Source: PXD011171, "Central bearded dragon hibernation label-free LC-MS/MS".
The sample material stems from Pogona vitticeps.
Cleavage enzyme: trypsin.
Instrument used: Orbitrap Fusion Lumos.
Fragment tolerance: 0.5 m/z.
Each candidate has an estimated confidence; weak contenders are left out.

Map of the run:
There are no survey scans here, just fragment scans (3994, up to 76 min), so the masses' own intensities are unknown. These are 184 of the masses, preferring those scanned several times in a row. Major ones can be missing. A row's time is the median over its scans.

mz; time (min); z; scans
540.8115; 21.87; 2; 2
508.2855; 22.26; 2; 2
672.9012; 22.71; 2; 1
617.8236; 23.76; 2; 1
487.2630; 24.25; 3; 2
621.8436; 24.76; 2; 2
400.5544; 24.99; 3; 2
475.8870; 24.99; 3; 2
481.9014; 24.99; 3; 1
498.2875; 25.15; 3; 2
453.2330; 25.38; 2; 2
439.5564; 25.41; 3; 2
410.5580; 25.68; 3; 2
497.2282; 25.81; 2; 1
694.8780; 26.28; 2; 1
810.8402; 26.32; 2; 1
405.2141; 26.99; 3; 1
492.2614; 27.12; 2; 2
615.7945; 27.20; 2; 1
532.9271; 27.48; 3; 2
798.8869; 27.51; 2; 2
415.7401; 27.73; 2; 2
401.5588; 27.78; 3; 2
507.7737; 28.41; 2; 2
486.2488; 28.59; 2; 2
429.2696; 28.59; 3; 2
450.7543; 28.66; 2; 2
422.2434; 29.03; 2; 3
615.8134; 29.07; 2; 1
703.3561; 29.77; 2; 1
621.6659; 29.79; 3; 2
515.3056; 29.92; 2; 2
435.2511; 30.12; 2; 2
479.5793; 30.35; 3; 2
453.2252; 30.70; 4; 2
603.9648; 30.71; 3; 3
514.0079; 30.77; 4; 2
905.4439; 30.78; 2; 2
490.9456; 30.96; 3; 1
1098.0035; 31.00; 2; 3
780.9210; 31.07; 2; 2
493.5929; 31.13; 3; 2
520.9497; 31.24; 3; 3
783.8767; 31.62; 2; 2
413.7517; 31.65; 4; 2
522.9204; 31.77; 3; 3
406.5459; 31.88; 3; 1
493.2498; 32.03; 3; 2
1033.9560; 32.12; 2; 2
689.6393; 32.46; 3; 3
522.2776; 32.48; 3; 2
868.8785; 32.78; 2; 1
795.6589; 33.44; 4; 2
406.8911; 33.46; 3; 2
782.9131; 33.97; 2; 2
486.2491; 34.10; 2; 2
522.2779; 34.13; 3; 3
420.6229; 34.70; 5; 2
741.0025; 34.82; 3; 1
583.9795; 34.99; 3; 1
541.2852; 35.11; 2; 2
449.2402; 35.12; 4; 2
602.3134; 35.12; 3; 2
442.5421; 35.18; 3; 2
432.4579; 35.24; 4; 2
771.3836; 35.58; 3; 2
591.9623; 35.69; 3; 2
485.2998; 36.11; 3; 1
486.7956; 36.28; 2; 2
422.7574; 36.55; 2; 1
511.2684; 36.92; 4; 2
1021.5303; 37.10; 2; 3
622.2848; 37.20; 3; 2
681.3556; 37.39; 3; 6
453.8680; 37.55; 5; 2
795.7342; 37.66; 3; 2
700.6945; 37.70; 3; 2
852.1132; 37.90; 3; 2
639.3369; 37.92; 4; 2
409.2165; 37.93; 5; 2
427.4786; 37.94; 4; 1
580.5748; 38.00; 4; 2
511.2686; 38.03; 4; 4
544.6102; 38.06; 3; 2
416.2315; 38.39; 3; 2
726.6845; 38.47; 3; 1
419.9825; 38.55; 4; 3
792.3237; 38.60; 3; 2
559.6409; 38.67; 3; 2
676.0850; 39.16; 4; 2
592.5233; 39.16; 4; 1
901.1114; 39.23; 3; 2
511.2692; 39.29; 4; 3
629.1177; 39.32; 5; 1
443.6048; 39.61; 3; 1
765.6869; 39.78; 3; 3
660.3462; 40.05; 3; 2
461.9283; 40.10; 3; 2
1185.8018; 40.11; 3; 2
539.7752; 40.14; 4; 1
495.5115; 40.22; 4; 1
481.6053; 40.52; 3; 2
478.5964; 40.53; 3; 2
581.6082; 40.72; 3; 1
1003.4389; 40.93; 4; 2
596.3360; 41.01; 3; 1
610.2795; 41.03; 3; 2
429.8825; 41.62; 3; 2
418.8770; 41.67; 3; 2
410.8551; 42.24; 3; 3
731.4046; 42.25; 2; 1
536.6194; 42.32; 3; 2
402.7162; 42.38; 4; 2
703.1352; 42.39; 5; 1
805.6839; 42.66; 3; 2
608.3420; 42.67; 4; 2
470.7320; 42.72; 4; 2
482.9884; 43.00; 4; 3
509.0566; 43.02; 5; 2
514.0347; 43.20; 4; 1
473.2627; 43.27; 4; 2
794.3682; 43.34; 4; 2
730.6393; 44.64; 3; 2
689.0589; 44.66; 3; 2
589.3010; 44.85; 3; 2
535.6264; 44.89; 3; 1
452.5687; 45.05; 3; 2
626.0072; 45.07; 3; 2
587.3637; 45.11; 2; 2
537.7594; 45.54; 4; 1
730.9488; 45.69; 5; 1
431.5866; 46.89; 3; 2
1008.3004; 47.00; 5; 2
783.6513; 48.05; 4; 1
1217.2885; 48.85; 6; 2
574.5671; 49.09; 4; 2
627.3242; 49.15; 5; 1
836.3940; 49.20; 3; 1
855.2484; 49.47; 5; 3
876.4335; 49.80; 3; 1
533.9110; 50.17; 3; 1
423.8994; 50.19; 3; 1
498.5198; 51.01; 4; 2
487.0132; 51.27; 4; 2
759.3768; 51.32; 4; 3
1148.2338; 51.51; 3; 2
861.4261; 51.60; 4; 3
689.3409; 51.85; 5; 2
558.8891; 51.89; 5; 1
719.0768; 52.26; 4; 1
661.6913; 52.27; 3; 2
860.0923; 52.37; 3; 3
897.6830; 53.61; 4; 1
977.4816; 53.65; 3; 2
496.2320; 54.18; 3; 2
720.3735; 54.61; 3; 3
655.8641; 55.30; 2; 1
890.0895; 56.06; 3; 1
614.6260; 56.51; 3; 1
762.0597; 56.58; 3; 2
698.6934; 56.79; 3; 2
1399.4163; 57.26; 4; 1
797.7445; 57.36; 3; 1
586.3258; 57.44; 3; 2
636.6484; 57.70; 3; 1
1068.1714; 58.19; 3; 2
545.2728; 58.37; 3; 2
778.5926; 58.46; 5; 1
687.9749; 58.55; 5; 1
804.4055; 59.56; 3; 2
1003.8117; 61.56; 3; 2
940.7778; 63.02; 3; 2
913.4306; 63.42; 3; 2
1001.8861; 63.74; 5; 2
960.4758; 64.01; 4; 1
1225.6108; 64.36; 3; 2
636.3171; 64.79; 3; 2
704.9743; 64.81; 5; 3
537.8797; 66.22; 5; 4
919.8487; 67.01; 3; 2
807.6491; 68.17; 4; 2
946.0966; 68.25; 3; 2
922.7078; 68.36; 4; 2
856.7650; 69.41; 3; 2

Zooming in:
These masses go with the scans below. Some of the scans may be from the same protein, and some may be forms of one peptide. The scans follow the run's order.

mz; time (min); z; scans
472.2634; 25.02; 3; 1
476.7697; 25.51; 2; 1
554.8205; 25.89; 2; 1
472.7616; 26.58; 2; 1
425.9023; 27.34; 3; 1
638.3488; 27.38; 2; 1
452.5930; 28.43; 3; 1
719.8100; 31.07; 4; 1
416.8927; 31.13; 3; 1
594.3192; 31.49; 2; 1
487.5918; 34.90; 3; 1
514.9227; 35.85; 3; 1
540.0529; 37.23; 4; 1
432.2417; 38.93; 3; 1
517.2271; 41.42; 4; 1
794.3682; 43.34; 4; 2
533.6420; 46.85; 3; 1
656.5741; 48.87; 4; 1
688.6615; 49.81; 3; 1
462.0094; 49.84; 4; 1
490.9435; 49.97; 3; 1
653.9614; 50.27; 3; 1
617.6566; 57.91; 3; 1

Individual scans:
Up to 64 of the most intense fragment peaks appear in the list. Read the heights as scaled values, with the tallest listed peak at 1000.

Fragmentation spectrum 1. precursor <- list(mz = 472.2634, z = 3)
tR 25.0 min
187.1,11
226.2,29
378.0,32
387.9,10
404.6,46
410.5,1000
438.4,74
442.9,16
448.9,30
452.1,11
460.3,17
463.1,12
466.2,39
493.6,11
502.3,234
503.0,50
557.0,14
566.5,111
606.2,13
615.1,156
Candidate: ADPKKTASRPTSR, confident
From: Microtubule-actin cross-linking factor 1 isoform X1 (MACF1, A0ABM5ETG1)
Ions assigned: y10^3 (378.0), y11^3 (410.5), y8^2 (438.4), y12^3 (448.9), prec-H2O^3 (466.2), y9^2 (502.3), y10^2 (566.5), y11^2 (615.1)

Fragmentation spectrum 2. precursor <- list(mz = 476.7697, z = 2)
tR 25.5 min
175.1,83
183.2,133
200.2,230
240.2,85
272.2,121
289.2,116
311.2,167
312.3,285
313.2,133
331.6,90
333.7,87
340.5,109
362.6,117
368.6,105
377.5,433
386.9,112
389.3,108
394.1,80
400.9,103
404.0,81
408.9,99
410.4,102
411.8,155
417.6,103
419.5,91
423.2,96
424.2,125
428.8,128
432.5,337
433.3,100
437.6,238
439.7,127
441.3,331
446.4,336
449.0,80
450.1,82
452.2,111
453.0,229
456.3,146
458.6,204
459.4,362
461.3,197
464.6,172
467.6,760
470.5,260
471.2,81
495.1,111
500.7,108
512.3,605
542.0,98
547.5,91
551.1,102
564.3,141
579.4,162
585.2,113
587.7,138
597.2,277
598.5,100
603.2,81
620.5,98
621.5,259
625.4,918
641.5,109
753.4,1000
Candidate: AQKIAEHR, confident
From: Hsc70-interacting protein (ST13, A0A6J0T800)
Ions assigned: y1 (175.1), b2-NH3 (183.2), b2 (200.2), b3-NH3 (311.2), y2 (312.3), y6^2 (377.5), y3-NH3 or b4-NH3 (424.2), y3 or b4 (441.3), prec-H2O^2 (467.6), y4 (512.3), y5 (625.4), y6 (753.4)

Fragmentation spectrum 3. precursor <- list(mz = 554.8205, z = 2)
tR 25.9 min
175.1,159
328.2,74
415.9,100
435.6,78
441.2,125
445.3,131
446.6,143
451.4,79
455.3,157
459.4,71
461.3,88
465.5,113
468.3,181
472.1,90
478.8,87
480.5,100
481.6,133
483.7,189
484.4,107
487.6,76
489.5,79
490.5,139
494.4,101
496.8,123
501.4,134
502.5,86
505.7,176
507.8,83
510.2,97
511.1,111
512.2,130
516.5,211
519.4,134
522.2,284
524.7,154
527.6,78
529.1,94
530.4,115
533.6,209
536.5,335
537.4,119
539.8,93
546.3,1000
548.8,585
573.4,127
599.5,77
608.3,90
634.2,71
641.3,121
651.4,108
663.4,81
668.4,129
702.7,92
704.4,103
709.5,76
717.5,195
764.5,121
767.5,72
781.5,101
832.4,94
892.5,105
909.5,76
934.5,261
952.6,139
Relative to scan 2, the neutral mass is about 156.10 Da heavier. Recurring here: scan 2's y1. Shifted by that mass, divided by the ion's charge: scan 2's y2 to 468.3 (y3 here), y4 to 668.4 (y5 here), y5 to 781.5 (y6 here), y6 to 909.5 (y7 here), y6^2 to 455.3 (y7^2 here).
Candidate: AQKIAEHRR, confident
From: Hsc70-interacting protein (ST13, A0A6J0T800)
Ions assigned: y1 (175.1), b3 (328.2), b4 (441.2), y7^2 (455.3), y3 (468.3), b5-H2O (494.4), y8^2 (519.4), b6 (641.3), y5 (668.4), y6-NH3 (764.5), y6 (781.5), y7-NH3 (892.5), y7 (909.5), b8 (934.5)

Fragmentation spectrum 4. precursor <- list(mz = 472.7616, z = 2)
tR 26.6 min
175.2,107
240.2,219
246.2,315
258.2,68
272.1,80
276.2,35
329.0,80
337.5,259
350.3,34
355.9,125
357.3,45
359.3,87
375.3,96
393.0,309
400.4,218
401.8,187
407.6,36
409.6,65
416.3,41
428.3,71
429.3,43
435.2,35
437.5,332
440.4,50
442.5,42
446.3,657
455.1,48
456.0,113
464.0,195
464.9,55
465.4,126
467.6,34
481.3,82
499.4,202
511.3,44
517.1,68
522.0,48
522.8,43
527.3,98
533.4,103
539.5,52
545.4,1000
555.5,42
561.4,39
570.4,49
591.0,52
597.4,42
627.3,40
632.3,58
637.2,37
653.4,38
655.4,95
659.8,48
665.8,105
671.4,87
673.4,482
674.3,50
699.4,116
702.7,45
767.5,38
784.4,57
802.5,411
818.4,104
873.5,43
Candidate: AAEKVAEAR, confident
From: V-type proton ATPase subunit G (ATP6V1G2, A0A6J0V1K6)
Ions assigned: y1 (175.2), y2 (246.2), b3 (272.1), y6^2 (337.5), y3-H2O (357.3), y3 (375.3), b4 (400.4), y7^2 (401.8), y8^2 (437.5), y4 (446.3), prec-H2O^2 (464.0), b5-H2O (481.3), b5 (499.4), y5-H2O (527.3), y5 (545.4), b6 (570.4), y6-H2O (655.4), a7 (671.4), y6 (673.4), y6 M+1 (674.3), b7 (699.4), y7-H2O (784.4), y7 (802.5), y8 (873.5)

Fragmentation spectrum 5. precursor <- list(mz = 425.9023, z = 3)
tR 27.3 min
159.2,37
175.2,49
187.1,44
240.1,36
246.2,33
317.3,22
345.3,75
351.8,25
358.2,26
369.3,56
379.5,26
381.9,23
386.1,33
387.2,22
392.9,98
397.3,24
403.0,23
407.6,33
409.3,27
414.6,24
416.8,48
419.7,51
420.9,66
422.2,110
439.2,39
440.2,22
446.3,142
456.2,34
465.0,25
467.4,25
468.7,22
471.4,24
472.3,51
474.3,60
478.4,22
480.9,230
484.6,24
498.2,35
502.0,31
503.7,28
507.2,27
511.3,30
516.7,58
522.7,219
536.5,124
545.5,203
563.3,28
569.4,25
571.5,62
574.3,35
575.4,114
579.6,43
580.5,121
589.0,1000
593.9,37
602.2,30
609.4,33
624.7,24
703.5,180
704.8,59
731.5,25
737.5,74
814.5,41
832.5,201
Candidate: VSEKEKETVAR, confident
From: Syntaxin-12 isoform X1 (STX12, A0ABM5ESS6)
Ions assigned: a2 (159.2), y1 (175.2), b2 (187.1), y2 (246.2), y3 (345.3), y10^3 (392.9), y7^2 (416.8), y4 (446.3), y8^2 (480.9), y9-H2O^2 (536.5), y9^2 (545.5), y5 (575.4), y10^2 (589.0), y6 (703.5), y7 (832.5)

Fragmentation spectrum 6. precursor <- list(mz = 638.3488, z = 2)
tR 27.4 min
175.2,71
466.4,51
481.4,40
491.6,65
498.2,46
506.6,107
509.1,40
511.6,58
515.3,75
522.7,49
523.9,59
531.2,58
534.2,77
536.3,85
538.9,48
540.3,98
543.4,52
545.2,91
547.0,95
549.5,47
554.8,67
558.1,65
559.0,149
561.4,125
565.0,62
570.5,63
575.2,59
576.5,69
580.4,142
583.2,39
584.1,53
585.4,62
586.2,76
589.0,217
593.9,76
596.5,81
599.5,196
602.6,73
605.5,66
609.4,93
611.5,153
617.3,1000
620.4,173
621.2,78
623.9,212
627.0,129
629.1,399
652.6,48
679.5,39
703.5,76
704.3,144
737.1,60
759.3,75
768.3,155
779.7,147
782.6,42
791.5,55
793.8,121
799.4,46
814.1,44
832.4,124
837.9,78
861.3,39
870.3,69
Same neutral mass as scan 5, in a different charge state and at about the same time. The peaks in common include scan 5's y1, y5, y6, y7 and y10^2.
Candidate: VSEKEKETVAR, confident
From: Syntaxin-12 isoform X1 (STX12, A0ABM5ESS6)
Ions assigned: y1 (175.2), y9^2 or a5 (545.2), y5 (575.2), y10^2 (589.0), prec-H2O^2 (629.1), y6 (703.5), y7 (832.4)

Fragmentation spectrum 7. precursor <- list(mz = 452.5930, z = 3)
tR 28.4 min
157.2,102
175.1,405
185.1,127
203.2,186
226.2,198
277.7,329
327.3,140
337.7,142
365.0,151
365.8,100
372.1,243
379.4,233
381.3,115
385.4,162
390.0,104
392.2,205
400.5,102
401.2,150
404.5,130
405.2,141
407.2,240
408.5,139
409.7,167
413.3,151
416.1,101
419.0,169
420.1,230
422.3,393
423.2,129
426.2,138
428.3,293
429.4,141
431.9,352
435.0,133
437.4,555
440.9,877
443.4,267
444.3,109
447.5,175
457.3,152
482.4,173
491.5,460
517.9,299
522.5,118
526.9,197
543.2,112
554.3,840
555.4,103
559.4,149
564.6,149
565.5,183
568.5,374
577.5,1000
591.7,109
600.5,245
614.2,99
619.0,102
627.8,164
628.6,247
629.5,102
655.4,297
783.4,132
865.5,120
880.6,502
Candidate: TTTATPKTPGPKR, confident
From: Microtubule-actin cross-linking factor 1 isoform X1 (MACF1, A0ABM5ETG1)
Ions assigned: y1-H2O (157.2), y1 (175.1), b2-H2O (185.1), b2 (203.2), y5^2 (277.7), y8-H2O^2 (431.9), y8^2 (440.9), y4 (457.3), y9^2 (491.5), y10^2 (526.9), y5 (554.3), y5 M+1 (555.4), y11-H2O^2 (568.5), y11^2 (577.5), y12^2 (627.8), y6 (655.4), y8 (880.6)

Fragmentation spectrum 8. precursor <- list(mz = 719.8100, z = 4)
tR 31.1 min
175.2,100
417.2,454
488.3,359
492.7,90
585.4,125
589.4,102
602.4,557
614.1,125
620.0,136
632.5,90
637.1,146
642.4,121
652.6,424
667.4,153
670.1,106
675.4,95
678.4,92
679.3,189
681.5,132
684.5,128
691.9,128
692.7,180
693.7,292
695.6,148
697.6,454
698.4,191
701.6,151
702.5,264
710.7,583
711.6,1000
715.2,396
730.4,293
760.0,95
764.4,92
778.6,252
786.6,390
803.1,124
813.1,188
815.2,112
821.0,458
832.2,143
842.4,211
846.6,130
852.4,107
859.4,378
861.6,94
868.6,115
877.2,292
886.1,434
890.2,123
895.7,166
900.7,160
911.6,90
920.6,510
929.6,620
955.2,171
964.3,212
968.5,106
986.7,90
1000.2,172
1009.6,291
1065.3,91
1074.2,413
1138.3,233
Candidate: SSESGRQESGGEGHGLSQSC[Carbamidomethyl]EQNAGGQR, probable
From: LIM domain-containing protein 1 (LIMD1, A0A6J0UHL6)
Ions assigned: y1 (175.2), y4 (417.2), y5 (488.3), y6 (602.4), b14-H2O^2 (684.5), y7 (730.4), b16^2 (778.6), b17-H2O^2 (813.1), b24^3 (821.0), y8-NH3 (842.4), y8 (859.4), b18^2 (886.1), b19-H2O^2 (920.6), b19^2 (929.6), b20^2 (1009.6), b21^2 (1074.2), b22^2 (1138.3)

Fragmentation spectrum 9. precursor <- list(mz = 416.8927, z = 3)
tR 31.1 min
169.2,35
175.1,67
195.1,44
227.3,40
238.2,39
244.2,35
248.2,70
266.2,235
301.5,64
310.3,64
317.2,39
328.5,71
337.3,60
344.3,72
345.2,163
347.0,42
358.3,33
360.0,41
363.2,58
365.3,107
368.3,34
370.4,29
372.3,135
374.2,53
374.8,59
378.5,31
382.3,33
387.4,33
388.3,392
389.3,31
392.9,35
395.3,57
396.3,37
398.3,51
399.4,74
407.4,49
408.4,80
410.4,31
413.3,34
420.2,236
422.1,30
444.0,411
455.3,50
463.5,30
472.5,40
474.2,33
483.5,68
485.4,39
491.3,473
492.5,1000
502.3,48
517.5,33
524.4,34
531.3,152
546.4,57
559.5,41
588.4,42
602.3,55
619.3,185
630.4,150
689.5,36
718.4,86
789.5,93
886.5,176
Candidate: AGHPPAVKAGGMR, confident
From: Death-associated protein 1 (DAP, A0A6J0VEH7)
Ions assigned: y1 (175.1), a3 (238.2), b3 or b6^2 (266.2), y6^2 (310.3), b4-H2O or y3-H2O (345.2), y8^2 (395.3), y4 (420.2), y9^2 or b10^2 (444.0), y5-NH3 (474.2), y5 (491.3), y10^2 (492.5), b6 (531.3), y6 (619.3), b7 (630.4), y7 (718.4), y8 (789.5), y9 or b10 (886.5)

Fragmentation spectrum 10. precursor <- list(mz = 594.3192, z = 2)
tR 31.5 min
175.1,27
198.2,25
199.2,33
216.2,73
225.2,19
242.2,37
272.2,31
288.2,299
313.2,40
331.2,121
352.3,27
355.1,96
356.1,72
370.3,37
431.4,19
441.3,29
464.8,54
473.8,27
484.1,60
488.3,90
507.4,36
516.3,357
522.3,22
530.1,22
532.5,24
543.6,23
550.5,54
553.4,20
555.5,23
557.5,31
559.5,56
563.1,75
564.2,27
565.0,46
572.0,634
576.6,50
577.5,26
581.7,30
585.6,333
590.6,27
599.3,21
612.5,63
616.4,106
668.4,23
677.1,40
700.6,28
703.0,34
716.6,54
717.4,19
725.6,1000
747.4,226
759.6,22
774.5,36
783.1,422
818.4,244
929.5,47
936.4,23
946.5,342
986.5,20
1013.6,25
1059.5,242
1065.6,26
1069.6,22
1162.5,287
Candidate: KLQAMQGGQAR, confident
From: V-type proton ATPase subunit G (ATP6V1G2, A0A6J0V1K6)
Ions assigned: y1 (175.1), b2-NH3 (225.2), b2 (242.2), b3-H2O (352.3), b3 (370.3), y4 (431.4), b4 (441.3), y9^2 (473.8), y5 (488.3), prec-H2O^2 (585.6), y6-NH3 (599.3), y6 (616.4), y7 (747.4), y8 (818.4), y9-NH3 (929.5), y9 (946.5), b10 (1013.6), y10 (1059.5)

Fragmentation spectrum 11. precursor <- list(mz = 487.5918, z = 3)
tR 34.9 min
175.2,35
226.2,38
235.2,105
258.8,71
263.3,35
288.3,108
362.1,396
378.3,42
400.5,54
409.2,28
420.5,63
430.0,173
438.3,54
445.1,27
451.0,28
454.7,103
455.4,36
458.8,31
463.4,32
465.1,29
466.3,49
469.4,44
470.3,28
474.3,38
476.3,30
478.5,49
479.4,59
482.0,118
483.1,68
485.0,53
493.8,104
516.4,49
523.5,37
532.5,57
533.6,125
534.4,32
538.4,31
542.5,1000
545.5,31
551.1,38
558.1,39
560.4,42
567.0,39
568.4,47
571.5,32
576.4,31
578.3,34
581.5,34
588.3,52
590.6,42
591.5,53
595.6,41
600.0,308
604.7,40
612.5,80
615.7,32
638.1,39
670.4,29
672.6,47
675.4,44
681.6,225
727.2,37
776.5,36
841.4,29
Candidate: VYDPKGGLDNARR, confident
From: Glutamine synthetase (GLUL, A0A6J0TCX9)
Ions assigned: y1 (175.2), a2 (235.2), b2 (263.3), y10^3 (362.1), b3 (378.3), y8^2 (430.0), y12^3 (454.7), prec-H2O^3 (482.0), y9^2 (493.8), y4 (516.4), y10-H2O^2 or y10-NH3^2 (533.6), y10^2 (542.5), y11^2 (600.0), y12^2 (681.6)

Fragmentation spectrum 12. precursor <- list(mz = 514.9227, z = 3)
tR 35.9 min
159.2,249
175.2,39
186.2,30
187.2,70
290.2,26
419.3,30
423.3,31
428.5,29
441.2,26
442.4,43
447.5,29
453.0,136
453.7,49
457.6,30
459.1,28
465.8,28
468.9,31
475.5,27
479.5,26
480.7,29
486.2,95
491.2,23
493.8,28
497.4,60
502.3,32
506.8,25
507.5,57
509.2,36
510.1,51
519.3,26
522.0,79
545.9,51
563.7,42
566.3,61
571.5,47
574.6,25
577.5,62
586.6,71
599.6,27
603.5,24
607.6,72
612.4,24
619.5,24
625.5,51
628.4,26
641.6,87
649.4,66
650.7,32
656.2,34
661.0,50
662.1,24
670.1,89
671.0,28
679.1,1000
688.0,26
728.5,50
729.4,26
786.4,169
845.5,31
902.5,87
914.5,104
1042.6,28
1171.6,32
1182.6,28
Candidate: SVGQEKKGYFEDR, confident
From: Glutamine synthetase (GLUL, A0A6J0TCX9)
Ions assigned: a2 (159.2), y1 (175.2), b2 (187.2), y2 (290.2), y3 (419.3), y11^3 (453.0), y12^3 (486.2), y8^2 (522.0), y4 (566.3), y9^2 (586.6), y10-H2O^2 (641.6), y11-H2O^2 (670.1), y11^2 (679.1), y12^2 (728.5), y6 (786.4), y7 (914.5), y8 (1042.6), y9 (1171.6)

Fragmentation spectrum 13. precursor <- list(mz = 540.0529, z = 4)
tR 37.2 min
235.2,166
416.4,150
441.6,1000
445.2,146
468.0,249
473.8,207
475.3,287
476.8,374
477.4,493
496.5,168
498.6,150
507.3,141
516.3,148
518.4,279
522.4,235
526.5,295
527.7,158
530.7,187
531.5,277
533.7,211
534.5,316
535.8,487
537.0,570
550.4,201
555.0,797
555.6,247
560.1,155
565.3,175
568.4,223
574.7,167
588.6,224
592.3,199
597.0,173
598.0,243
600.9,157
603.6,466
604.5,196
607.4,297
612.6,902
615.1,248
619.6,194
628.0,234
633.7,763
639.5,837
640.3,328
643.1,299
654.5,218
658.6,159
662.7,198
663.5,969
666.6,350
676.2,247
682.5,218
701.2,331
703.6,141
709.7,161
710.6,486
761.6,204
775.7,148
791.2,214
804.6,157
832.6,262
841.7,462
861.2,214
Candidate: LKPHTGQATDGVAPGSPVIRR, confident
From: SH2 domain-containing protein 3C isoform X1 (SH2D3C, A0ABM5F6S7)
Ions assigned: y9^2 (476.8), y10^2 (526.5), prec-H2O^4 (535.8), y11^2 (555.0), b12^2 (603.6), y12^2 (612.6), y16^2 (791.2), y17^2 (841.7)

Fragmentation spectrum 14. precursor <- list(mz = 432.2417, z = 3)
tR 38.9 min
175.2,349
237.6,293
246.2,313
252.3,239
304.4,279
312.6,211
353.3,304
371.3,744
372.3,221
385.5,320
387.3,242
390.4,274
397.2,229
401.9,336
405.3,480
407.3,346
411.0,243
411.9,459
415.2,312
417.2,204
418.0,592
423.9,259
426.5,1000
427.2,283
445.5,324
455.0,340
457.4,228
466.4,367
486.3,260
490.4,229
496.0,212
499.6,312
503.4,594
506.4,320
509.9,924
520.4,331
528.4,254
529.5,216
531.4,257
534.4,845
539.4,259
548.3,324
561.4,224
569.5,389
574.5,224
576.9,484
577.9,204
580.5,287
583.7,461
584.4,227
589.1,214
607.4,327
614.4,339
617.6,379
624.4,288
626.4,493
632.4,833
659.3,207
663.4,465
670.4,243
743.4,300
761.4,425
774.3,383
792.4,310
Candidate: RITYEELRSK, confident
From: OCIA domain-containing protein 1 (OCIAD1, A0ABM5GI98)
Ions assigned: b2-H2O or y4^2 (252.3), b3-H2O (353.3), b3 (371.3), b3 M+1 (372.3), y3 (390.4), prec-H2O^3 (426.5), y4-NH3 (486.3), y4 (503.4), b8^2 (531.4), b4 (534.4), y5 (632.4), b5 (663.4), y6 (761.4), b6 (792.4)

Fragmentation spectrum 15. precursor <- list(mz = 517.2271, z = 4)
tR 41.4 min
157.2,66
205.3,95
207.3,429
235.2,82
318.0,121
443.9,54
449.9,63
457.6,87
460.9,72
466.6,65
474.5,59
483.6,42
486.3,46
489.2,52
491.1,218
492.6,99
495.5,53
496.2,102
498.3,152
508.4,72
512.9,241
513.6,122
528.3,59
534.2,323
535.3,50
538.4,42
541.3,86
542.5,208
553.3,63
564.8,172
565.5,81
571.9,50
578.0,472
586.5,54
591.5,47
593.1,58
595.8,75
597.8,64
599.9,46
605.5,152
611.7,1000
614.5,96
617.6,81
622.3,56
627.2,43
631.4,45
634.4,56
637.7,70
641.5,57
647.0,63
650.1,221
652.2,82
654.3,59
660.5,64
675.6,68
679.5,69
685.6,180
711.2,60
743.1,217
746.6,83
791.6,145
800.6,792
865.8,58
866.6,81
Candidate: SFTMDDASKYNGDTDRSR, confident
From: LIM domain only protein 7 isoform X1 (LMO7, A0A6J0SS07)
Ions assigned: a2 (207.3), b2 (235.2), y5^2 or b3-H2O (318.0), y12^3 (457.6), b9^2 (492.6), prec-H2O^4 (512.9), y14^3 (534.2), y9^2 (542.5), b10-H2O^2 (564.8), y15^3 (578.0), y16^3 (611.7), y5 (634.4), y11^2 or b12-H2O^2 (650.1), y12^2 (685.6), y13^2 (743.1), y14^2 (800.6)

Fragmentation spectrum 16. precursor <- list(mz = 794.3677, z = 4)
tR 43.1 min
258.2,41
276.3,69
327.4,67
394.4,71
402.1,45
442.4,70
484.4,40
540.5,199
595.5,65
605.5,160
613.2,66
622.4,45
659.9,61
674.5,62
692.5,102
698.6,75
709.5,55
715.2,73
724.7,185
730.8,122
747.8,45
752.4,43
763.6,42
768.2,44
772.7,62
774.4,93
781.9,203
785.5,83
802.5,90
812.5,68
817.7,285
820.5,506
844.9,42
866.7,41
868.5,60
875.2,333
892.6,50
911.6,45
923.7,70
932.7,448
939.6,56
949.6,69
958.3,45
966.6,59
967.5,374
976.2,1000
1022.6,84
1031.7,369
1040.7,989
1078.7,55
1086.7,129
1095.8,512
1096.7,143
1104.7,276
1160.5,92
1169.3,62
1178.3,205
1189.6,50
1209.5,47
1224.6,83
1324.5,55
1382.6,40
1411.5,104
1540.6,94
Candidate: no peptide assigned

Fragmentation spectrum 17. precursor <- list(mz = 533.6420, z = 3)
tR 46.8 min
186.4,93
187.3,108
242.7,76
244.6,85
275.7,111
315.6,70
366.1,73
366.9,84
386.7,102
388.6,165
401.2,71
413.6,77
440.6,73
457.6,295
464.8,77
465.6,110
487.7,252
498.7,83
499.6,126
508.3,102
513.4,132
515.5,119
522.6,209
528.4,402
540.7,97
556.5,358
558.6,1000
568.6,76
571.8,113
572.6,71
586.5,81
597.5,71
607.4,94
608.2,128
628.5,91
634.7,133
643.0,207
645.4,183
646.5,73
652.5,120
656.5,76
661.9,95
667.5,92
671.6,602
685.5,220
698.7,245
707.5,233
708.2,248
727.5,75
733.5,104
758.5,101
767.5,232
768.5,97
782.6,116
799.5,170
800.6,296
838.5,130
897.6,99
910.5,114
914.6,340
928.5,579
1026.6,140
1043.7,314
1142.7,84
Candidate: GKEAAVENEIAVLKK, confident
From: Calcium/calmodulin-dependent protein kinase type 1B (PNCK, A0A6J0TRE1)
Ions assigned: b2 (186.4), y4^2 (244.6), y3 (388.6), y7^2 (401.2), b9^2 (464.8), y4 (487.7), y9^2 (522.6), b6 (556.5), y5 (558.6), y10^2 (571.8), b12-H2O^2 (597.5), y11^2 (607.4), y12^2 (643.0), b7-H2O (667.5), y6 (671.6), b7 (685.5), y13-H2O^2 (698.7), y13^2 (707.5), b8 (799.5), y7 (800.6), y8 (914.6), b9 (928.5), y9 (1043.7), y10 (1142.7)

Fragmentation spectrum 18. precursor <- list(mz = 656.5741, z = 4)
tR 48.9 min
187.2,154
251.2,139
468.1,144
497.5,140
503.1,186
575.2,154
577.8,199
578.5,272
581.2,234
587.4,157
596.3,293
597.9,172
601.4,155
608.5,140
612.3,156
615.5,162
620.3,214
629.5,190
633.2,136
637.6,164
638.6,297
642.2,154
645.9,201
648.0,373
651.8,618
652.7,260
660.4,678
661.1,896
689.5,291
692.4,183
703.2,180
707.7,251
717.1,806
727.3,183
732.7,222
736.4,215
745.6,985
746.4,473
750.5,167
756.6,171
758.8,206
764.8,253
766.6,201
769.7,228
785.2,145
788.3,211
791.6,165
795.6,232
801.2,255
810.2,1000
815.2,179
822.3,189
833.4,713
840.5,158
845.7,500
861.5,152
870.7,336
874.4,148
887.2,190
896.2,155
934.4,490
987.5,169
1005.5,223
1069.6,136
Candidate: HITKLGPGAEGEEIGEATSGGQNGKW, confident
From: Calcium/calmodulin-dependent protein kinase type 1B (PNCK, A0A6J0TRE1)
Ions assigned: y1-H2O (187.2), b2 (251.2), y12^2 or b12^2 (596.3), b13^2 (660.4), y6 (689.5), b14^2 (717.1), b15^2 (745.6), y7 (746.4), b16^2 (810.2), y8 (833.4), b17^2 (845.7), b18^2 (896.2), y9 (934.4), y10 (1005.5)

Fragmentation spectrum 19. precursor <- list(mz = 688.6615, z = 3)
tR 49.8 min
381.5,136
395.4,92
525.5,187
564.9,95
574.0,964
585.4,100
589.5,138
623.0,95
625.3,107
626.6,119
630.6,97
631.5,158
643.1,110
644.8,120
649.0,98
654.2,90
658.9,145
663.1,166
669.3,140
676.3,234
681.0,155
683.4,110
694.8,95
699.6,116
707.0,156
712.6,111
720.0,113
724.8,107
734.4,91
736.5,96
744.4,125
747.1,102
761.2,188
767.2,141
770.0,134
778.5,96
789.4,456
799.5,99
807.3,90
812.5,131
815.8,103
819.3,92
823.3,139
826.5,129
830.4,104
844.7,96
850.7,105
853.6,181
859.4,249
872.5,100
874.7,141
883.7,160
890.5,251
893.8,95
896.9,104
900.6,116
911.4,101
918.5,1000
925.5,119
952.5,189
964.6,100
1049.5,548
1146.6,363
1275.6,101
Candidate: no reliable match

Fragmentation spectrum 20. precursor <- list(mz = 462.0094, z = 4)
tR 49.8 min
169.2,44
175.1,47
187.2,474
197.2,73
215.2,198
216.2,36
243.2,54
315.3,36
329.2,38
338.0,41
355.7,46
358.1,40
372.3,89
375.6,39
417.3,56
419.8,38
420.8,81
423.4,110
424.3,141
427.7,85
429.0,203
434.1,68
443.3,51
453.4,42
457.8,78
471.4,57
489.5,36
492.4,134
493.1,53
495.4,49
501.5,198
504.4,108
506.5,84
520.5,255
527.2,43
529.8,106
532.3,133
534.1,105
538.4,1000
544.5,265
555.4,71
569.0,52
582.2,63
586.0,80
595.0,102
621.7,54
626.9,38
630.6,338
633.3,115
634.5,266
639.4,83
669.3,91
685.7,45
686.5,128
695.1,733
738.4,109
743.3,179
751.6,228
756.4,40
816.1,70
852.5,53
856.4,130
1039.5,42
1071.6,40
Candidate: TIELEALRGTKESLER, confident
From: Neurofilament heavy polypeptide (NEFH, A0A6J0UED7)
Ions assigned: y1 (175.1), a2 (187.2), b2-H2O (197.2), b2 (215.2), y3 (417.3), y11^3 (420.8), b9^2 (492.4), y13^3 (501.5), y4 (504.4), b10-H2O^2 (534.1), y9^2 (538.4), y14^3 (544.5), y10^2 (595.0), y11^2 (630.6), y5 (633.3), b6-H2O (639.4), y12^2 (695.1), y13^2 (751.6), y14^2 (816.1)

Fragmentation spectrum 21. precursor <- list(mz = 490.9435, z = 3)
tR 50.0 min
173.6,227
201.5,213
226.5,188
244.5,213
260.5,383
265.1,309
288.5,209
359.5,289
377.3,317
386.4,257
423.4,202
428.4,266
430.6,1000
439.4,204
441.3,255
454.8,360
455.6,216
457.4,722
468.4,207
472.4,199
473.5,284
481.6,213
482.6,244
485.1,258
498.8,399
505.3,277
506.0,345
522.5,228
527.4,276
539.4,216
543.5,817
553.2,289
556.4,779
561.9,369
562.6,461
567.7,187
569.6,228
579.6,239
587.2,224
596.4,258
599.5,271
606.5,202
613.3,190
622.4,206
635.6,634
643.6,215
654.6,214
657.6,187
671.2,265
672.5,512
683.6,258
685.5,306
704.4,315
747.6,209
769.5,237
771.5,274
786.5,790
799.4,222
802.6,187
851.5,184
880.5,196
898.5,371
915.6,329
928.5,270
Against scan 17, this peptide measures about 128.10 Da lighter. Recurring here: scan 17's b6, b7, b8 and b9. Moved by the same mass: that scan's y3 to 260.5 (y2 here), y4 to 359.5 (y3 here), y5 to 430.6 (y4 here), y6 to 543.5 (y5 here), y7 to 672.5 (y6 here).
Candidate: GKEAAVENEIAVLK, confident
From: Calcium/calmodulin-dependent protein kinase type 1B (PNCK, A0A6J0TRE1)
Ions assigned: y2 (260.5), y3 (359.5), b4 (386.4), y4 (430.6), b5-H2O (439.4), b5 (457.4), b6-NH3 (539.4), y5 (543.5), b6 (556.4), b12^2 (606.5), y12^2 (643.6), y6 (672.5), b7 (685.5), y7 (786.5), b8 (799.4), y8 (915.6), b9 (928.5)

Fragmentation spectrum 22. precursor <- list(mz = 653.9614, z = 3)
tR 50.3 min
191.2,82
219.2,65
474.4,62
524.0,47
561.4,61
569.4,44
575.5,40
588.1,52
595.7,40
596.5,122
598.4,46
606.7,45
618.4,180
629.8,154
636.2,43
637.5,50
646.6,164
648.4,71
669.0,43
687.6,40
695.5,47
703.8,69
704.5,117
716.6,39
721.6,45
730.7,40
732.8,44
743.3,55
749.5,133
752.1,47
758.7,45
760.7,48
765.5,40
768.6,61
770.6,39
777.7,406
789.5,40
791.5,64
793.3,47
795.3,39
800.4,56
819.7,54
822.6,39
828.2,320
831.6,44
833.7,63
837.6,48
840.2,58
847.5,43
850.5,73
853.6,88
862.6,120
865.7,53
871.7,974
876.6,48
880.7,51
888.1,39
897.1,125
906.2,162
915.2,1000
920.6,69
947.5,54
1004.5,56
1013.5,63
Candidate: MSSTFDRMGPTMGSGLER, confident
From: Myelin expression factor 2 (MYEF2, A0ABM5EXX8)
Ions assigned: a2 (191.2), b2 (219.2), y5 (561.4), y6 (618.4), y12^2 (646.6), y7 (749.5), y14^2 (777.7), y15^2 (828.2), y8 (850.5), y16-H2O^2 (862.6), y16^2 (871.7), y17-H2O^2 (906.2), y17^2 (915.2), y9 (947.5), y10 (1004.5), b9 (1013.5)

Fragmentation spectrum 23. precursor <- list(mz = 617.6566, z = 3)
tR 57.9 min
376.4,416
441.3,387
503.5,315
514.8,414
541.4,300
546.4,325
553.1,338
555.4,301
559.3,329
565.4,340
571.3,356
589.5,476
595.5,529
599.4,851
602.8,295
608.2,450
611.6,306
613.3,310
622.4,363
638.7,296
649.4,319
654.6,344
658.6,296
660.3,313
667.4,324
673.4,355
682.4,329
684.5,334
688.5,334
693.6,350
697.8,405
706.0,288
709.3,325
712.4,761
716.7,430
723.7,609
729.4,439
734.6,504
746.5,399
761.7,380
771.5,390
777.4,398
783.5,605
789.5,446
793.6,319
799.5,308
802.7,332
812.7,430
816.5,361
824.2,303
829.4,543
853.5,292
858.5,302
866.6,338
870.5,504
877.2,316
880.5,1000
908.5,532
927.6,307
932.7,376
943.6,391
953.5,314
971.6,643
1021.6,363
Candidate: ILARGPDFTPAFADFGR, confident
From: Eukaryotic translation initiation factor 4 gamma 3 isoform X1 (EIF4G3, A0ABM5EK23)
Ions assigned: y5 (565.4), y11^2 (622.4), y6 (712.4), y14^2 (777.4), y7 (783.5), b8-NH3 (853.5), b8 (870.5), y8 (880.5), b9 (971.6)

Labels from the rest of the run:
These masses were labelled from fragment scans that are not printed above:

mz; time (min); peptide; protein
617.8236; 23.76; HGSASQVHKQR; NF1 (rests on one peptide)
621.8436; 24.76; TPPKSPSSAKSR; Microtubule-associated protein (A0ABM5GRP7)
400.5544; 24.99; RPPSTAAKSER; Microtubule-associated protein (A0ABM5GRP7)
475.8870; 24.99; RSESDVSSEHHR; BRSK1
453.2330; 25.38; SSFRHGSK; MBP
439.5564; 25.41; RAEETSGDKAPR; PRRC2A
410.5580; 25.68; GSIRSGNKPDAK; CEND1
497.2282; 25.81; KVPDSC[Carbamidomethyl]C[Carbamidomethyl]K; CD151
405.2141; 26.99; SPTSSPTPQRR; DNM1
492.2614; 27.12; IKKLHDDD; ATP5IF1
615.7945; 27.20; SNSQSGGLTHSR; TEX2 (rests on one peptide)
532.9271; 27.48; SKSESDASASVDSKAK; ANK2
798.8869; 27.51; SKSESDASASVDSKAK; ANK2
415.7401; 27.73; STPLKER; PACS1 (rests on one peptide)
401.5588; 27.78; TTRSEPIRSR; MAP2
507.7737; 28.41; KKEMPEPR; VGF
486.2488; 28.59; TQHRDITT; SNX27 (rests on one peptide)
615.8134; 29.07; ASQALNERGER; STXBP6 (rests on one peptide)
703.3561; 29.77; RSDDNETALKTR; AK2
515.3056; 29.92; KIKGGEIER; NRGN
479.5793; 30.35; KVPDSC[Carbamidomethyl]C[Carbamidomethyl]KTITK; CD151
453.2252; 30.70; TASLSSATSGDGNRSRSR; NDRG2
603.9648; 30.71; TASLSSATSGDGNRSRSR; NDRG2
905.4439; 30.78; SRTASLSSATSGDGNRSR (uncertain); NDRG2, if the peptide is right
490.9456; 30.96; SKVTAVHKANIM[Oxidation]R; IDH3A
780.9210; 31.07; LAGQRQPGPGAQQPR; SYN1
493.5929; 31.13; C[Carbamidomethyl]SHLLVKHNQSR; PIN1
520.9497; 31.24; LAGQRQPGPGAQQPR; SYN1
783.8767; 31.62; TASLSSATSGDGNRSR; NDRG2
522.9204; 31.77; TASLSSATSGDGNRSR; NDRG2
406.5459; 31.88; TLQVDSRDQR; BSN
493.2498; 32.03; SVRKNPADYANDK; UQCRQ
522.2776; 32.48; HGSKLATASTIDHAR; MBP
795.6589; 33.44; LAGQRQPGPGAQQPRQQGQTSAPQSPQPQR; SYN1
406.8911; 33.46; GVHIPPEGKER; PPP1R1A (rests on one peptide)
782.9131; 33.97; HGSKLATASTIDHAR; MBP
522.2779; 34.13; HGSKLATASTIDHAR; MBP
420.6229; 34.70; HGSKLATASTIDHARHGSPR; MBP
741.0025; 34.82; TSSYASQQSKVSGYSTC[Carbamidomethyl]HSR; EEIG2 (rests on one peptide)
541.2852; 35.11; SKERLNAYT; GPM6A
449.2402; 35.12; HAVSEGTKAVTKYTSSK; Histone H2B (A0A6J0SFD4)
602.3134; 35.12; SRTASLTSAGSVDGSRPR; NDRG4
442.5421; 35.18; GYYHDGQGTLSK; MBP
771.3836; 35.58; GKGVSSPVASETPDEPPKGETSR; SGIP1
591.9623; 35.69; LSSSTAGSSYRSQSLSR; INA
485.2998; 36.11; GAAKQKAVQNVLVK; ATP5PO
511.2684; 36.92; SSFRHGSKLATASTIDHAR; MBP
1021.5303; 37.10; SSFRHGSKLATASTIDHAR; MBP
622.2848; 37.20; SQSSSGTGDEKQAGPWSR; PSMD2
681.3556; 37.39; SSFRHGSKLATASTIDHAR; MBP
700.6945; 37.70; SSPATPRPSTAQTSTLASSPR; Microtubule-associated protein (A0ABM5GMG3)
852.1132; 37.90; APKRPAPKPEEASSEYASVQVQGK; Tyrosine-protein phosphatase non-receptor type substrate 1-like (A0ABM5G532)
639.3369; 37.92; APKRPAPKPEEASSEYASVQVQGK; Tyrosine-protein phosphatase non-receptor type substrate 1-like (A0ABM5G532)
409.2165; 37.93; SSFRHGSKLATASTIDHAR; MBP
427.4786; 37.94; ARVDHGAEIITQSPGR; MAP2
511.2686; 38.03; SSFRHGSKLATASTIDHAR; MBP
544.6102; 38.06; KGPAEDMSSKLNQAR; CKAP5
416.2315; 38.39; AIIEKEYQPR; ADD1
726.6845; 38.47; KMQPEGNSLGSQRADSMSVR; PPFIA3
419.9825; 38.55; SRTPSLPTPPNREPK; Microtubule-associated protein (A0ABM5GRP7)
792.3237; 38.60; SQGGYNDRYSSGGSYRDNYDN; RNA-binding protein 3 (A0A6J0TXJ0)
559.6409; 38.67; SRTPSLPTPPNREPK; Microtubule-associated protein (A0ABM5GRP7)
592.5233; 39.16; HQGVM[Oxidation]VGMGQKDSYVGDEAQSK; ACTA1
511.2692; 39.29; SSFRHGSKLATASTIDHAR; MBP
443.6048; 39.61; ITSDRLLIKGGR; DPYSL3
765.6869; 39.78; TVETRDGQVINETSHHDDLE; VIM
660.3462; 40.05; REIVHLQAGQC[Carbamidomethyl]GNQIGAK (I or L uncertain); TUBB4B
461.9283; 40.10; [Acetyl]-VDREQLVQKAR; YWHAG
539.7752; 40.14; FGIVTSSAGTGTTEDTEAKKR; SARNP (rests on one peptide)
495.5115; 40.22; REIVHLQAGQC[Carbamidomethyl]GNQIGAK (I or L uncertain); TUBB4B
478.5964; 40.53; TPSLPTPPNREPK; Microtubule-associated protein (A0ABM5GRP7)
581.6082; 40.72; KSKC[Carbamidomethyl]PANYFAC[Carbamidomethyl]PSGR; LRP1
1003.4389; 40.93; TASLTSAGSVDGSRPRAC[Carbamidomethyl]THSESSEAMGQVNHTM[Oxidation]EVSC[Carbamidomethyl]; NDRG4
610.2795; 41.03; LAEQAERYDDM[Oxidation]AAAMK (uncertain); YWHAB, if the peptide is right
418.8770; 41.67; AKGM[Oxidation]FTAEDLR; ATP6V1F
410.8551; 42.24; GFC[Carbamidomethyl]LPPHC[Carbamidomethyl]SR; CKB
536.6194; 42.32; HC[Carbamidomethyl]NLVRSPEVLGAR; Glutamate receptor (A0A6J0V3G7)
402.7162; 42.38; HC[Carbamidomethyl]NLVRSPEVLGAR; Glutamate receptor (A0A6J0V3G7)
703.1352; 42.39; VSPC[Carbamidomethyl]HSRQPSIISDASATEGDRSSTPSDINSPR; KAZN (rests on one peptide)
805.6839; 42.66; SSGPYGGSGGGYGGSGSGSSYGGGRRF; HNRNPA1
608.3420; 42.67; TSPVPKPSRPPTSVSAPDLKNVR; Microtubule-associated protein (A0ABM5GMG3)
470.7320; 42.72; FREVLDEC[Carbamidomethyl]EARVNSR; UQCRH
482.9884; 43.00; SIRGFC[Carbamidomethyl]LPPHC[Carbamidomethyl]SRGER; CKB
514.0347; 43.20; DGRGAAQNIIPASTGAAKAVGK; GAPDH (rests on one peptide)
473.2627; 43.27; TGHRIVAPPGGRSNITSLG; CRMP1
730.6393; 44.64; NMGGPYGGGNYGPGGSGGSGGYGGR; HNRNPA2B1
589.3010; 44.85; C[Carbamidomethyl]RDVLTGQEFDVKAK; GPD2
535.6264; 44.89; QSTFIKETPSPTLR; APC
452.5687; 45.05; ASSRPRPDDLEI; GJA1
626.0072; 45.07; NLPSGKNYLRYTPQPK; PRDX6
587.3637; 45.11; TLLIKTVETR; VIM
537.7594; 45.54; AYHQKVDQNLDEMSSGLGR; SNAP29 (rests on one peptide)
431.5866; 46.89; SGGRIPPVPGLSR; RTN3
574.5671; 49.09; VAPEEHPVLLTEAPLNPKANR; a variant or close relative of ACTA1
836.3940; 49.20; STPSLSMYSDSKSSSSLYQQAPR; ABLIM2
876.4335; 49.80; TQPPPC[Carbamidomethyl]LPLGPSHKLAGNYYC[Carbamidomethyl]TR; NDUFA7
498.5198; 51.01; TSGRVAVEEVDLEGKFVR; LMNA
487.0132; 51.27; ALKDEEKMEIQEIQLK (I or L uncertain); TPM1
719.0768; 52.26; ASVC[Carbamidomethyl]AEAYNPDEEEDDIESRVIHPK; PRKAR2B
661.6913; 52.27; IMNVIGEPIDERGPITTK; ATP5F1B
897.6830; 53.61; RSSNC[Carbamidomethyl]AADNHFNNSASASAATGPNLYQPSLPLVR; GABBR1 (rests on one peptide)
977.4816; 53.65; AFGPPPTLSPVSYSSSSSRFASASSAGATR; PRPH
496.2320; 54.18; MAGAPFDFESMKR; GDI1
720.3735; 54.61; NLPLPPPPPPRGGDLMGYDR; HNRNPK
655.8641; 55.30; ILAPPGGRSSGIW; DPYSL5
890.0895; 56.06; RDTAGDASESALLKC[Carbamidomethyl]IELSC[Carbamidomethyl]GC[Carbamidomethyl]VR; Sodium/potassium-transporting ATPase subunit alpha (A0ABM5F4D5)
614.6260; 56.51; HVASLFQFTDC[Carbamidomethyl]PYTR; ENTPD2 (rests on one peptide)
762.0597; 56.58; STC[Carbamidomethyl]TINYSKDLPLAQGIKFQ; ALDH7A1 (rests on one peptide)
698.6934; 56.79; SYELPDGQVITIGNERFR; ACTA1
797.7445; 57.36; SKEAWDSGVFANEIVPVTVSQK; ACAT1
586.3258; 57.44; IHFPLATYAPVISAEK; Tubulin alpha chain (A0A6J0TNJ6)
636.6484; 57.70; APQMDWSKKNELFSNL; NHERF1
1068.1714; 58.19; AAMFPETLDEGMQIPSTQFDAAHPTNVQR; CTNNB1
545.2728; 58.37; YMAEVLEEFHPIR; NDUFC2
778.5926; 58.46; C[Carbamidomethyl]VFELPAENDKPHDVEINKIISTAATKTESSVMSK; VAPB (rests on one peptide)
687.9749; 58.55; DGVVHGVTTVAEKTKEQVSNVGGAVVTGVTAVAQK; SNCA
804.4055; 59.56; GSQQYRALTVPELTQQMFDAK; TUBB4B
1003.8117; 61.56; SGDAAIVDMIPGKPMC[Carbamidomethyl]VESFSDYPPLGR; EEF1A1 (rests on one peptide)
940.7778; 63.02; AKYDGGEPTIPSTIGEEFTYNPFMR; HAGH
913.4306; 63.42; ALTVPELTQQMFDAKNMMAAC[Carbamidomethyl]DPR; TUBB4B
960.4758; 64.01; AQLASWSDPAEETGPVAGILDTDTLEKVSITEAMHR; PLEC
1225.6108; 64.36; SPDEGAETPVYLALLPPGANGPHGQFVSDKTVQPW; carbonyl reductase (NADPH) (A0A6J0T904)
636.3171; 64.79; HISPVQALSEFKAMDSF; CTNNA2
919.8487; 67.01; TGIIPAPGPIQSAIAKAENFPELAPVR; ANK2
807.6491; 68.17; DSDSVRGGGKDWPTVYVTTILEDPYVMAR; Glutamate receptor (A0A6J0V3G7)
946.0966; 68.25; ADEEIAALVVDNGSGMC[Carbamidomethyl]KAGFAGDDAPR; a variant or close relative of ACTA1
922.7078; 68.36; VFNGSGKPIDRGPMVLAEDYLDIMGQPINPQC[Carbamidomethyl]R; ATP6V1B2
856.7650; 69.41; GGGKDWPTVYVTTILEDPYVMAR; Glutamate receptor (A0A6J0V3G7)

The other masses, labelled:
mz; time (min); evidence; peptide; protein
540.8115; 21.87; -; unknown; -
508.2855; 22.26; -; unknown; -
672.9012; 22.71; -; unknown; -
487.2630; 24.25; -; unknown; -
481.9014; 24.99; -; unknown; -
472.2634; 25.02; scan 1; ADPKKTASRPTSR; MACF1
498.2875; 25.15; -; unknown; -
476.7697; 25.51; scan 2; AQKIAEHR; ST13
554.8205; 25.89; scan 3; AQKIAEHRR; ST13
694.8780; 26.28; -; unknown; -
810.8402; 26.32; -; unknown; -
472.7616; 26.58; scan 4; AAEKVAEAR; ATP6V1G2
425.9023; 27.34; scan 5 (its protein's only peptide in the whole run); VSEKEKETVAR; STX12 (rests on one peptide)
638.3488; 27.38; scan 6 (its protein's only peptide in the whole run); VSEKEKETVAR; STX12 (rests on one peptide)
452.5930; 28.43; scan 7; TTTATPKTPGPKR; MACF1
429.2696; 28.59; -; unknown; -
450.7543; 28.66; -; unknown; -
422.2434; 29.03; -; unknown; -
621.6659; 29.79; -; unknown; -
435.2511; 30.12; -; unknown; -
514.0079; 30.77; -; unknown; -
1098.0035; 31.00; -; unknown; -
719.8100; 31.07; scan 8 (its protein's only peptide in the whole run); SSESGRQESGGEGHGLSQSC[Carbamidomethyl]EQNAGGQR; LIMD1 (rests on one peptide)
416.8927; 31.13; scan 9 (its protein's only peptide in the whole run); AGHPPAVKAGGMR; DAP (rests on one peptide)
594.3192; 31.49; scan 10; KLQAMQGGQAR; ATP6V1G2
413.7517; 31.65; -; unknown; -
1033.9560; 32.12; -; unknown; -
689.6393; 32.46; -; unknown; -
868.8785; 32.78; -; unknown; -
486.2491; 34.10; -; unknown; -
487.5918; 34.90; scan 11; VYDPKGGLDNARR; GLUL
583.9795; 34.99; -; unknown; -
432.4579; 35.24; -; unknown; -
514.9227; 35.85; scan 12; SVGQEKKGYFEDR; GLUL
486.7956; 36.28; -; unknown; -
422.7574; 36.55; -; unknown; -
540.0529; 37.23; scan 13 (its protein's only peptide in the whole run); LKPHTGQATDGVAPGSPVIRR; SH2D3C (rests on one peptide)
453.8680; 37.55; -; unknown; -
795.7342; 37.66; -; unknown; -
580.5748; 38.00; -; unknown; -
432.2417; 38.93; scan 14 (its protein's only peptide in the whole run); RITYEELRSK; OCIAD1 (rests on one peptide)
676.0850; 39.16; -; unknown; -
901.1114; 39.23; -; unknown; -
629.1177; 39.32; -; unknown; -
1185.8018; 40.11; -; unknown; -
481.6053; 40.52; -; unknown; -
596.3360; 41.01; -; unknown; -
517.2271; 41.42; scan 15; SFTMDDASKYNGDTDRSR; LMO7
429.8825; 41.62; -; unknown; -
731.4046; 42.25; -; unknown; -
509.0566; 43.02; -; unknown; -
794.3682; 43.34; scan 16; unknown; -
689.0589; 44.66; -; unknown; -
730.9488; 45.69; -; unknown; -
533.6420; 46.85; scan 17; GKEAAVENEIAVLKK; PNCK
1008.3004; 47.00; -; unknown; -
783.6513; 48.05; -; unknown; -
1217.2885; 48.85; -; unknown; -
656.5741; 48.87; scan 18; HITKLGPGAEGEEIGEATSGGQNGKW; PNCK
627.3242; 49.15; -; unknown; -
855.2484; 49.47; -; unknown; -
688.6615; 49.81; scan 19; unknown; -
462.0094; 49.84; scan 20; TIELEALRGTKESLER; NEFH
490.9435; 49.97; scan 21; GKEAAVENEIAVLK; PNCK
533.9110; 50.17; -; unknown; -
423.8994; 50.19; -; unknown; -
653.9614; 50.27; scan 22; MSSTFDRMGPTMGSGLER; MYEF2
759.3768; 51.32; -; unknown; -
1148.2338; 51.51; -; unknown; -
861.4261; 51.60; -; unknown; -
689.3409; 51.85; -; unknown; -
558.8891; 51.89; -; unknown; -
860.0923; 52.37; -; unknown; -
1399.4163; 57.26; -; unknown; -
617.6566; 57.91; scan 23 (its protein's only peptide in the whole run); ILARGPDFTPAFADFGR; EIF4G3 (rests on one peptide)
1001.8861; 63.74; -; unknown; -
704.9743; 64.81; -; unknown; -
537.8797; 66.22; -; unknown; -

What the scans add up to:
- Scans 1 and 7: 2 peptides of Microtubule-actin cross-linking factor 1 isoform X1 (MACF1, A0ABM5ETG1). These scans cover residues 7625-7637 and 7694-7706 of its 7706 residues.
- Scans 2 and 3: 2 peptides of Hsc70-interacting protein (ST13, A0A6J0T800). These scans cover residues 227-235 of its 362 residues.
- Scans 4 and 10: 2 peptides of V-type proton ATPase subunit G (ATP6V1G2, A0A6J0V1K6). These scans cover residues 18-26 and 80-90 of its 118 residues.
- Scans 11 and 12: 2 peptides of Glutamine synthetase (GLUL, A0A6J0TCX9). These scans cover residues 287-299 and 328-340 of its 373 residues.
- Scans 17, 18 and 21: 3 peptides of Calcium/calmodulin-dependent protein kinase type 1B (PNCK, A0A6J0TRE1). These scans cover residues 56-70 and 312-337 of its 337 residues.